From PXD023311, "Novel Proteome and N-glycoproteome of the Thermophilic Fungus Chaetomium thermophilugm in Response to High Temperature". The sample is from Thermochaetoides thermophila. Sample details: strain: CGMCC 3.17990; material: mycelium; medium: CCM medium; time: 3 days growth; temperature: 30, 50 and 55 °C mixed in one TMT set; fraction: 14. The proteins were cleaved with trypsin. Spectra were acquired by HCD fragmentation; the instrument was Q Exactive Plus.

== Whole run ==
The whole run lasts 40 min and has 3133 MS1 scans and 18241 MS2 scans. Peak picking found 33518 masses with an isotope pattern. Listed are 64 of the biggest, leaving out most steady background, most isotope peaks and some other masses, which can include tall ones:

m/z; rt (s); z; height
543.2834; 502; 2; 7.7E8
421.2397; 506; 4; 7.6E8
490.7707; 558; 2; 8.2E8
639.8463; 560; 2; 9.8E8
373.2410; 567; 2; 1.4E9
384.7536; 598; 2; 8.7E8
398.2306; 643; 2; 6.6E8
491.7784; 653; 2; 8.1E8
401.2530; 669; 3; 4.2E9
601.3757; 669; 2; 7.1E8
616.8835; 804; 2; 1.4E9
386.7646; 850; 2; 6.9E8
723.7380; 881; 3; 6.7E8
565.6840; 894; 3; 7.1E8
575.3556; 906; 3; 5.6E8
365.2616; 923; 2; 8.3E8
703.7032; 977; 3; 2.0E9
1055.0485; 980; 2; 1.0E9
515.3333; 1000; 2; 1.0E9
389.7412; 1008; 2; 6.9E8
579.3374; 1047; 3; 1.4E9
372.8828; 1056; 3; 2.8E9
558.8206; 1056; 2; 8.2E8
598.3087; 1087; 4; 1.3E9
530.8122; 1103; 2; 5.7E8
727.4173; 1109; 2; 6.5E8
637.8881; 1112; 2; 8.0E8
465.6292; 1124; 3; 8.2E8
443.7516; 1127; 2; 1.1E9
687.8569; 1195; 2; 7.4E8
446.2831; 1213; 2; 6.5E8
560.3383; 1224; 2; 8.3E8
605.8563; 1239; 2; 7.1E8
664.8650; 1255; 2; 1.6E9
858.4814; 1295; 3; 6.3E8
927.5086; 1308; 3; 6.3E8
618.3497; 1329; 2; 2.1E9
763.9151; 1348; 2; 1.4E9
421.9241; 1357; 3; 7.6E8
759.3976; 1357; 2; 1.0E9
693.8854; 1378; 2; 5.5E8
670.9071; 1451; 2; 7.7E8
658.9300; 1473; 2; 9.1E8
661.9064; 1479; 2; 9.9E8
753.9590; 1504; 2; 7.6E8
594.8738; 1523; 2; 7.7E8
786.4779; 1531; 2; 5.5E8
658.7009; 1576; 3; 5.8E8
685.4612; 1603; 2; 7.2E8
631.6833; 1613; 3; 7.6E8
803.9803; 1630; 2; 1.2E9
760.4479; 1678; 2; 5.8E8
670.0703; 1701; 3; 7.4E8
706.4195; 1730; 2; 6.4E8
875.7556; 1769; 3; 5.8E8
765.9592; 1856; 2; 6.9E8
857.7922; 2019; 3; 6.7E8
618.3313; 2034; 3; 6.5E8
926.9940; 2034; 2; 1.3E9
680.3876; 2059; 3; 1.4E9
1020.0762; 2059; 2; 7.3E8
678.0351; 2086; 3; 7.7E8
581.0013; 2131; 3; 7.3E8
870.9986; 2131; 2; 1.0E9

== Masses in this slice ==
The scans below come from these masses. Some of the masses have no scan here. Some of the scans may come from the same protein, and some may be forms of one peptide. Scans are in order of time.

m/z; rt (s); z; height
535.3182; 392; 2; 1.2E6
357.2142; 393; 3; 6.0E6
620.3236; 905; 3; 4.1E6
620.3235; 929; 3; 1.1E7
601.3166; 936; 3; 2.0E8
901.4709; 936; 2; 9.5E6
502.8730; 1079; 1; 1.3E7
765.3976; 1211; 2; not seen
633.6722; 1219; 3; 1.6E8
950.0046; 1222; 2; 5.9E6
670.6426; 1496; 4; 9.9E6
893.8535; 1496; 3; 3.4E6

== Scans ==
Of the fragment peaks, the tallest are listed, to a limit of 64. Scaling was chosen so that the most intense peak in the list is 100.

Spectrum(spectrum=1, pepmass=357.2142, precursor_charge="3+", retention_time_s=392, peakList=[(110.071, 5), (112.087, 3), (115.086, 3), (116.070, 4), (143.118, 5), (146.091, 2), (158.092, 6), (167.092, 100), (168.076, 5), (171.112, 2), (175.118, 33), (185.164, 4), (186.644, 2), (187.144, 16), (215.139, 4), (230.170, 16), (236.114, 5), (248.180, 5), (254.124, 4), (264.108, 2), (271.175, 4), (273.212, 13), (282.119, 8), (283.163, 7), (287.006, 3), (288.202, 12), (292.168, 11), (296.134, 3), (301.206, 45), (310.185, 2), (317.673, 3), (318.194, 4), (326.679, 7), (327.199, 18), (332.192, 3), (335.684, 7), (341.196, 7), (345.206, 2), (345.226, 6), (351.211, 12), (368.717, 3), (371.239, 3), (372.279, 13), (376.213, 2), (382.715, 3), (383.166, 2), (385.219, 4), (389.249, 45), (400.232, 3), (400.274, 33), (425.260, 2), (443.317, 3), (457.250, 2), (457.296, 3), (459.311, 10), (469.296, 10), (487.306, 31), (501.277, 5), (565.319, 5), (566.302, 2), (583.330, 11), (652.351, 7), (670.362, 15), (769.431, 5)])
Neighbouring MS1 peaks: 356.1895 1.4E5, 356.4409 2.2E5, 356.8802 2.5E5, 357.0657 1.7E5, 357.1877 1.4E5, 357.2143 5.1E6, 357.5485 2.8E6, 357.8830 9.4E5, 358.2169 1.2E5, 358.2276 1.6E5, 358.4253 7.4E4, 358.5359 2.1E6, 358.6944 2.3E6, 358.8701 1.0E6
Peak identities: 175.118 -> y1, 288.202 -> y2, 389.249 -> y3, 583.330 -> y4, 292.168 -> y4++, 670.362 -> y5, 335.684 -> y5++, 769.431 -> y6, 385.219 -> y6++, 301.206 -> b1, 400.274 -> b2, 487.306 -> b3, 341.196 -> b4++, 158.092 -> y1-NH3, 271.175 -> y2-NH3, 371.239 -> y3-H2O, 565.319 -> y4-H2O, 566.302 -> y4-NH3, 283.163 -> y4-H2O++, 652.351 -> y5-H2O, 326.679 -> y5-H2O++, 376.213 -> y6-H2O++, 469.296 -> b3-H2O, 332.192 -> b4-H2O++, 382.715 -> b5-H2O++, 273.212 -> a1, 372.279 -> a2, 459.311 -> a3, 351.211 -> parent-H2O+++, 187.144 -> int(TI-CO), 215.139 -> int(TI), 254.124 -> int(SH(cam)-CO), 264.108 -> int(SH(cam)-H2O), 282.119 -> int(SH(cam)), 296.134 -> int(H(cam)T), 383.166 -> int(SH(cam)T), 110.071 -> immonium H, 112.087 -> immonium R-NH3, 230.170 -> tag ion
Candidate: (tmt)-AVSH(cam)TIR, fairly high

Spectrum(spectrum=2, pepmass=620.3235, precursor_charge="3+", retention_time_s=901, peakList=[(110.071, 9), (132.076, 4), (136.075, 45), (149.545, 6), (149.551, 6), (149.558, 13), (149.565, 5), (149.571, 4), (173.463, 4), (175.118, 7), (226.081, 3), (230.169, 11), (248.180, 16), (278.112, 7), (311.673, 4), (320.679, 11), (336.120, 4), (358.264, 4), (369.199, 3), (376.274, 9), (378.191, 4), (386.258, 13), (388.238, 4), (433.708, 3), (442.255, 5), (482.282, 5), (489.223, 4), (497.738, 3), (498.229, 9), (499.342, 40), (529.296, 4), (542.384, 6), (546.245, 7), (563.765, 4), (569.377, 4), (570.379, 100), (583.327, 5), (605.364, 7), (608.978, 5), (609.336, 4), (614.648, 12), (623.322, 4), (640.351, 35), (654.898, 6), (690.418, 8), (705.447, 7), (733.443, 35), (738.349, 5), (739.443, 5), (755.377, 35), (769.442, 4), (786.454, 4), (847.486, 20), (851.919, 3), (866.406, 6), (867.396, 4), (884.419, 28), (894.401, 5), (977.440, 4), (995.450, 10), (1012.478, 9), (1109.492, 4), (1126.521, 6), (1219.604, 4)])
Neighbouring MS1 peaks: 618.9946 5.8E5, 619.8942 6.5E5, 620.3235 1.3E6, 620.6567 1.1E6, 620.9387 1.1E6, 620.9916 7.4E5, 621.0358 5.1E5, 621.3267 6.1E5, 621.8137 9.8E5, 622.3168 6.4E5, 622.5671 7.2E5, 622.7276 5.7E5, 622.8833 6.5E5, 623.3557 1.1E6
Peak identities: 175.118 -> y1, 369.199 -> y2, 482.282 -> y3, 583.327 -> y4, 640.351 -> y5, 320.679 -> y5++, 755.377 -> y6, 378.191 -> y6++, 884.419 -> y7, 1012.478 -> y8, 1126.521 -> y9, 563.765 -> y9++, 386.258 -> b2, 499.342 -> b3, 570.379 -> b4, 733.443 -> b5, 847.486 -> b6, 1219.604 -> b9, 623.322 -> y5-NH3, 311.673 -> y5-H2O++, 738.349 -> y6-NH3, 866.406 -> y7-H2O, 867.396 -> y7-NH3, 433.708 -> y7-H2O++, 995.450 -> y8-NH3, 497.738 -> y8-H2O++, 498.229 -> y8-NH3++, 1109.492 -> y9-NH3, 358.264 -> a2, 542.384 -> a4, 705.447 -> a5, 614.648 -> parent-NH3+++, 278.112 -> int(YN), 110.071 -> immonium H, 136.075 -> immonium Y, 230.169 -> tag ion
Candidate: (tmt)-GVLAYNQEDGTLH(cam)R, fairly high

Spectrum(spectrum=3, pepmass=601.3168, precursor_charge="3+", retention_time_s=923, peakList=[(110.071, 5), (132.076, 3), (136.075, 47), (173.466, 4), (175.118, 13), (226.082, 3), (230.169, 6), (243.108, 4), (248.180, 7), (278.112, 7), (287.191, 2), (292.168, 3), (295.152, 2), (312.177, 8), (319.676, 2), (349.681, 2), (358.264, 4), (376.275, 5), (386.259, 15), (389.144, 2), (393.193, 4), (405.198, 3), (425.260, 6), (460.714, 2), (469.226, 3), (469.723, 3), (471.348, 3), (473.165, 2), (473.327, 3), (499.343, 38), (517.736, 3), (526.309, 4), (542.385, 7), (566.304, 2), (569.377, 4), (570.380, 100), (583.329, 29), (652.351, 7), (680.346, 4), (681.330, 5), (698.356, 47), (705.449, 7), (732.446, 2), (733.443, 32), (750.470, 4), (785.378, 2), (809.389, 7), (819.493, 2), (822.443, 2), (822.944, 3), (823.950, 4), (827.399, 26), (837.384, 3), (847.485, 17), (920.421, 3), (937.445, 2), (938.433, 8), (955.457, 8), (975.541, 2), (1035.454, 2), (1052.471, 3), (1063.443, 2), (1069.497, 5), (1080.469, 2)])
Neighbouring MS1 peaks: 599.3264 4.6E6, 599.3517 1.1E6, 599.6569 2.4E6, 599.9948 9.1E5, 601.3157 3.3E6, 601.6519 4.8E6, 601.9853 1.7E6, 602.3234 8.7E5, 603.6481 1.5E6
Compared with scan 2, this peptide measures about 57.02 Da lighter. Shared peaks include scan 2's b2, b3, b4, b5, b6 and y1. Shifted by that mass, divided by the ion's charge: that scan's y2 to 312.177, y3 to 425.260, y4 to 526.309, y5 to 583.329, y5++ to 292.168.
Peak identities: 175.118 -> y1, 312.177 -> y2, 425.260 -> y3, 526.309 -> y4, 583.329 -> y5, 292.168 -> y5++, 698.356 -> y6, 349.681 -> y6++, 827.399 -> y7, 955.457 -> y8, 1069.497 -> y9, 287.191 -> b1, 386.259 -> b2, 499.343 -> b3, 570.380 -> b4, 733.443 -> b5, 847.485 -> b6, 975.541 -> b7, 295.152 -> y2-NH3, 566.304 -> y5-NH3, 680.346 -> y6-H2O, 681.330 -> y6-NH3, 809.389 -> y7-H2O, 405.198 -> y7-H2O++, 937.445 -> y8-H2O, 938.433 -> y8-NH3, 469.226 -> y8-H2O++, 469.723 -> y8-NH3++, 1052.471 -> y9-NH3, 358.264 -> a2, 471.348 -> a3, 542.385 -> a4, 705.449 -> a5, 819.493 -> a6, 243.108 -> int(NQ), 278.112 -> int(YN), 110.071 -> immonium H, 136.075 -> immonium Y, 230.169 -> tag ion
Candidate: (tmt)-GVLAYNQEDGTLHR, high

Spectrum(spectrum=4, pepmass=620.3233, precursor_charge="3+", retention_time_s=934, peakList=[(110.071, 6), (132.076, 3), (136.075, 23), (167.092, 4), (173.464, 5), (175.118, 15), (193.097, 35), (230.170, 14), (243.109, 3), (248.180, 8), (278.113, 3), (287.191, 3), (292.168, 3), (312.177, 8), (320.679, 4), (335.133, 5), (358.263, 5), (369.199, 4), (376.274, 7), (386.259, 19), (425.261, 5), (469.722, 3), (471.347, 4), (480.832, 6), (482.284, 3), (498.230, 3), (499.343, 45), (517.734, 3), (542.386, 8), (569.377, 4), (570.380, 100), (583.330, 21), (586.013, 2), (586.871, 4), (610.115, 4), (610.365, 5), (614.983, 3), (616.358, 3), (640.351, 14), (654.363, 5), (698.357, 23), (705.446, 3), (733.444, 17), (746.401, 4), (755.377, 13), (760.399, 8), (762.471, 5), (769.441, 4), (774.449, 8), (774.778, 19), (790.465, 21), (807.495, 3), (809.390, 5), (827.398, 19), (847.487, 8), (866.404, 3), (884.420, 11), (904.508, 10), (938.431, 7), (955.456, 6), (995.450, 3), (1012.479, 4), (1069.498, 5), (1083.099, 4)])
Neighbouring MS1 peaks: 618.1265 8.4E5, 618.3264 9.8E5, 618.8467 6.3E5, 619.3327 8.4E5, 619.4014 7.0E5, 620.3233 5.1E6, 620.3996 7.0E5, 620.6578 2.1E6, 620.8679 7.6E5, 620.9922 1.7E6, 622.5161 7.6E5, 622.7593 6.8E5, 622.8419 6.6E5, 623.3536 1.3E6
The same precursor as scan 2. The peaks in common include that scan's y2, y3, y4, y5, y5++, y6, y7 and y8.
Peak identities: 175.118 -> y1, 369.199 -> y2, 482.284 -> y3, 583.330 -> y4, 292.168 -> y4++, 640.351 -> y5, 320.679 -> y5++, 755.377 -> y6, 884.420 -> y7, 1012.479 -> y8, 287.191 -> b1, 386.259 -> b2, 499.343 -> b3, 570.380 -> b4, 733.444 -> b5, 847.487 -> b6, 866.404 -> y7-H2O, 995.450 -> y8-NH3, 498.230 -> y8-NH3++, 358.263 -> a2, 471.347 -> a3, 542.386 -> a4, 705.446 -> a5, 243.109 -> int(NQ), 278.113 -> int(YN), 110.071 -> immonium H, 136.075 -> immonium Y, 230.170 -> tag ion
Candidate: (tmt)-GVLAYNQEDGTLH(cam)R, low

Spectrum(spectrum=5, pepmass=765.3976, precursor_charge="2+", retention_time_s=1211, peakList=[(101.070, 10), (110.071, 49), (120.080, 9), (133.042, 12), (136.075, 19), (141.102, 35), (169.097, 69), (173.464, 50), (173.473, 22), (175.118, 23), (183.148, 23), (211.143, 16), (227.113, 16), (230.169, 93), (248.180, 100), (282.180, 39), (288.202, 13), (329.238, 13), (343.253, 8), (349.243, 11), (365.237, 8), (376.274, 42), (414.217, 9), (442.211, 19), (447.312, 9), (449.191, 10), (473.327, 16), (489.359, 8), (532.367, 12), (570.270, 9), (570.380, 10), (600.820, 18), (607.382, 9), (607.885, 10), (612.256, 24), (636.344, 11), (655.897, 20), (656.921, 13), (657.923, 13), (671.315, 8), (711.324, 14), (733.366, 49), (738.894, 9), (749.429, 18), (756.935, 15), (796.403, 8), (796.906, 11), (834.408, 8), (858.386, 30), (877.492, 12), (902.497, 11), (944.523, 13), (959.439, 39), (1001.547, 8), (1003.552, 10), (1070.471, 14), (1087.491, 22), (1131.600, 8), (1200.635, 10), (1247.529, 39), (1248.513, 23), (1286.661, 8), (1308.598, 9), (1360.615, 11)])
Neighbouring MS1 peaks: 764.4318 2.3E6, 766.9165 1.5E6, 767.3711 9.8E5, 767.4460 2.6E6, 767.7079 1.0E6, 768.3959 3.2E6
Peak identities: 227.113 -> y2, 570.380 -> b3, 902.497 -> b6, 1003.552 -> b7, 1131.600 -> b8, 1286.661 -> b10-NH3, 101.070 -> immonium Q, 110.071 -> immonium H, 133.042 -> immonium C(cam), 230.169 -> tag ion
Candidate: (tmt)-NLLTC(cam)ATQTAHA, low

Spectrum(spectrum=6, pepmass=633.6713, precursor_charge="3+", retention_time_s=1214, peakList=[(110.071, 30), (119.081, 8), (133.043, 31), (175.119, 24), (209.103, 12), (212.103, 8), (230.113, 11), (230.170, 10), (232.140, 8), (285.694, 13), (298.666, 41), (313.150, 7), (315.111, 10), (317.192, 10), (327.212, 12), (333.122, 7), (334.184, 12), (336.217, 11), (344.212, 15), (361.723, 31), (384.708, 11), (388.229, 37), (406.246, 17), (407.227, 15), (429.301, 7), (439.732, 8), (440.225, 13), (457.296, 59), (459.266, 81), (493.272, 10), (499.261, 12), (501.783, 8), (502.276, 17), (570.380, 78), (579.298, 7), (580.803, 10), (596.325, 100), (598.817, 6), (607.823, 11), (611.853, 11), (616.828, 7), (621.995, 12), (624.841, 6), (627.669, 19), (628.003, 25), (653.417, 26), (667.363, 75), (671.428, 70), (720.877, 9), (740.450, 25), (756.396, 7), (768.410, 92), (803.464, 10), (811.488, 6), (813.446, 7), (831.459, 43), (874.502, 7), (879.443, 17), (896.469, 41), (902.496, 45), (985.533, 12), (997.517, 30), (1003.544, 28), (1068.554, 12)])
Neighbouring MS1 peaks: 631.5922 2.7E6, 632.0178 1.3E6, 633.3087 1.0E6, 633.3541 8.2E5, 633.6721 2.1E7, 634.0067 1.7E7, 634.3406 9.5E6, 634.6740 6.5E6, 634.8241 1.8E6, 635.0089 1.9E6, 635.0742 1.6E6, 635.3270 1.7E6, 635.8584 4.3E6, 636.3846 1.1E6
Peak identities: 175.119 -> y1, 317.192 -> y3, 388.229 -> y4, 459.266 -> y5, 596.325 -> y6, 298.666 -> y6++, 667.363 -> y7, 334.184 -> y7++, 768.410 -> y8, 384.708 -> y8++, 896.469 -> y9, 997.517 -> y10, 499.261 -> y10++, 1068.554 -> y11, 344.212 -> b1, 457.296 -> b2, 570.380 -> b3, 671.428 -> b4, 831.459 -> b5, 902.496 -> b6, 1003.544 -> b7, 720.877 -> b11++, 756.396 -> b12++, 579.298 -> y6-NH3, 879.443 -> y9-NH3, 439.732 -> y9-H2O++, 440.225 -> y9-NH3++, 653.417 -> b4-H2O, 813.446 -> b5-H2O, 985.533 -> b7-H2O, 429.301 -> a2, 803.464 -> a5, 874.502 -> a6, 627.669 -> parent-H2O+++, 628.003 -> parent-NH3+++, 209.103 -> int(AH), 212.103 -> int(TQ-H2O), 230.113 -> int(TQ), 315.111 -> int(TC(cam)A-H2O), 333.122 -> int(TC(cam)A), 110.071 -> immonium H, 133.043 -> immonium C(cam), 230.170 -> tag ion
Candidate: (tmt)-NLLTC(cam)ATQTAHAAAAR, high

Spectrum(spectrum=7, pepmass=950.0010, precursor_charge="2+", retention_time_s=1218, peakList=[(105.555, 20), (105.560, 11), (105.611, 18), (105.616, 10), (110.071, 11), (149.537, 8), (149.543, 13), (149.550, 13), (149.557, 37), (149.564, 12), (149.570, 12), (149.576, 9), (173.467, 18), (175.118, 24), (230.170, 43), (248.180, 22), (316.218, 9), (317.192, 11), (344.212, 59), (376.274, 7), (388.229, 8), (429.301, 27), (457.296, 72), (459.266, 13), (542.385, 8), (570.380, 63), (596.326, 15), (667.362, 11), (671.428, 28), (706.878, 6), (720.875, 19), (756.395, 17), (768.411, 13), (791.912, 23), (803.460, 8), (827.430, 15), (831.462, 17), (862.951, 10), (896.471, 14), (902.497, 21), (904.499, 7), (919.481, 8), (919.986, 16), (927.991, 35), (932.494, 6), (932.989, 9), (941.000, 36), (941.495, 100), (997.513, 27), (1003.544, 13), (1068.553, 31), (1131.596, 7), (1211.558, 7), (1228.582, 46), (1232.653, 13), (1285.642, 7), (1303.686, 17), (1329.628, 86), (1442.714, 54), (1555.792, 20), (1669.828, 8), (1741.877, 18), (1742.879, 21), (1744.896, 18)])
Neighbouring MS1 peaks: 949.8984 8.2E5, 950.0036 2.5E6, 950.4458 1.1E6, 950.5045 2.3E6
The same neutral mass as scan 6, at another charge and at about the same time. Shared peaks include scan 6's y4, y5, y6, y7, y8, y9, y10 and y11.
Peak identities: 175.118 -> y1, 317.192 -> y3, 388.229 -> y4, 459.266 -> y5, 596.326 -> y6, 667.362 -> y7, 768.411 -> y8, 896.471 -> y9, 997.513 -> y10, 1068.553 -> y11, 1228.582 -> y12, 1329.628 -> y13, 1442.714 -> y14, 1555.792 -> y15, 344.212 -> b1, 457.296 -> b2, 570.380 -> b3, 671.428 -> b4, 831.462 -> b5, 902.497 -> b6, 1003.544 -> b7, 1131.596 -> b8, 1232.653 -> b9, 1303.686 -> b10, 720.875 -> b11++, 756.395 -> b12++, 791.912 -> b13++, 827.430 -> b14++, 862.951 -> b15++, 1211.558 -> y12-NH3, 316.218 -> a1, 429.301 -> a2, 542.385 -> a3, 803.460 -> a5, 941.000 -> parent-H2O++, 941.495 -> parent-NH3++, 110.071 -> immonium H, 230.170 -> tag ion
Candidate: (tmt)-NLLTC(cam)ATQTAHAAAAR, high

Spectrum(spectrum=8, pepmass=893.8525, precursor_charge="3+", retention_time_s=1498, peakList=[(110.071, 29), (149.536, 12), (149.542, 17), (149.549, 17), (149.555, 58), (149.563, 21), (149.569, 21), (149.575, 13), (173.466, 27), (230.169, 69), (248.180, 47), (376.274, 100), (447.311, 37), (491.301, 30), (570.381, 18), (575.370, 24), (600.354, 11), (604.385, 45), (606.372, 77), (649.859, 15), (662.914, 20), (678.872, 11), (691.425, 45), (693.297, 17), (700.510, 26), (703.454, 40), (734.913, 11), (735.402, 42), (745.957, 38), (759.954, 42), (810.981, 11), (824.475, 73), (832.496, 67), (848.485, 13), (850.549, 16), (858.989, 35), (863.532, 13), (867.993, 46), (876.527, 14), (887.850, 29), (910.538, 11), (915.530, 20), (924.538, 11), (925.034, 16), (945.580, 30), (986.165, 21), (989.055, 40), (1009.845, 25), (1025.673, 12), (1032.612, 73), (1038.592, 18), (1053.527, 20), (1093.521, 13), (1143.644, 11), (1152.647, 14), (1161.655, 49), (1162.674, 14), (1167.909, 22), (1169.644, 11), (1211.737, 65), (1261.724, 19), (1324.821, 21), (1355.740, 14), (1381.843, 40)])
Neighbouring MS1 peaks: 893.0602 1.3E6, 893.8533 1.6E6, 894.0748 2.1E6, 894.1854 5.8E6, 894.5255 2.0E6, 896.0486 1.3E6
Peak identities: 376.274 -> y1, 491.301 -> y2, 604.385 -> y3, 703.454 -> y4, 832.496 -> y5, 945.580 -> y6, 1032.612 -> y7, 1161.655 -> y8, 649.859 -> y9++, 1355.740 -> y10, 734.913 -> y11++, 700.510 -> b2, 1025.673 -> b5, 1211.737 -> b7, 606.372 -> b7++, 1324.821 -> b8, 662.914 -> b8++, 1381.843 -> b9, 691.425 -> b9++, 759.954 -> b10++, 824.475 -> b11++, 867.993 -> b12++, 924.538 -> b13++, 989.055 -> b14++, 1038.592 -> b15++, 1152.647 -> b17++, 1143.644 -> y8-H2O, 858.989 -> b12-H2O++, 915.530 -> b13-H2O++, 887.850 -> parent-H2O+++, 110.071 -> immonium H, 230.169 -> tag ion, 925.034 -> b13++ isotope
Candidate: (tmt)-LK(tmt)PVEADIGHESIEVLDK(tmt), high

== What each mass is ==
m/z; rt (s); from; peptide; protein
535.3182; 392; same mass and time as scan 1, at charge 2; (tmt)-AVSH(cam)TIR; Succinate dehydrogenase [ubiquinone] flavoprotein subunit, mitochondrial (G0SCP6)
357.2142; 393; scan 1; (tmt)-AVSH(cam)TIR; Succinate dehydrogenase [ubiquinone] flavoprotein subunit, mitochondrial (G0SCP6)
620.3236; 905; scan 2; (tmt)-GVLAYNQEDGTLH(cam)R; Succinate dehydrogenase [ubiquinone] flavoprotein subunit, mitochondrial (G0SCP6)
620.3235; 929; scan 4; (tmt)-GVLAYNQEDGTLH(cam)R (uncertain); Succinate dehydrogenase [ubiquinone] flavoprotein subunit, mitochondrial (G0SCP6), if the peptide is right
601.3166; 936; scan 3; (tmt)-GVLAYNQEDGTLHR; Succinate dehydrogenase [ubiquinone] flavoprotein subunit, mitochondrial (G0SCP6)
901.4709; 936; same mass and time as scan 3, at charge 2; (tmt)-GVLAYNQEDGTLHR; Succinate dehydrogenase [ubiquinone] flavoprotein subunit, mitochondrial (G0SCP6)
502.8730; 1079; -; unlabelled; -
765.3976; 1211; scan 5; (tmt)-NLLTC(cam)ATQTAHA (only a guess); Succinate dehydrogenase [ubiquinone] flavoprotein subunit, mitochondrial (G0SCP6), if the peptide is right
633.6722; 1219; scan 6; (tmt)-NLLTC(cam)ATQTAHAAAAR; Succinate dehydrogenase [ubiquinone] flavoprotein subunit, mitochondrial (G0SCP6)
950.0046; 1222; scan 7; (tmt)-NLLTC(cam)ATQTAHAAAAR; Succinate dehydrogenase [ubiquinone] flavoprotein subunit, mitochondrial (G0SCP6)
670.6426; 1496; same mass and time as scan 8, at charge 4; (tmt)-LK(tmt)PVEADIGHESIEVLDK(tmt); Succinate dehydrogenase [ubiquinone] flavoprotein subunit, mitochondrial (G0SCP6)
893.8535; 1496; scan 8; (tmt)-LK(tmt)PVEADIGHESIEVLDK(tmt); Succinate dehydrogenase [ubiquinone] flavoprotein subunit, mitochondrial (G0SCP6)

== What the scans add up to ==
- Scans 1, 2, 3, 6, 7 and 8: 4 peptides of Succinate dehydrogenase [ubiquinone] flavoprotein subunit, mitochondrial (CTHT_0057970, G0SCP6, Chaetomium thermophilum). These scans cover residues 234-247, 468-474, 483-500 and 572-587 of its 649 residues. Scans 4 and 5 may belong here too.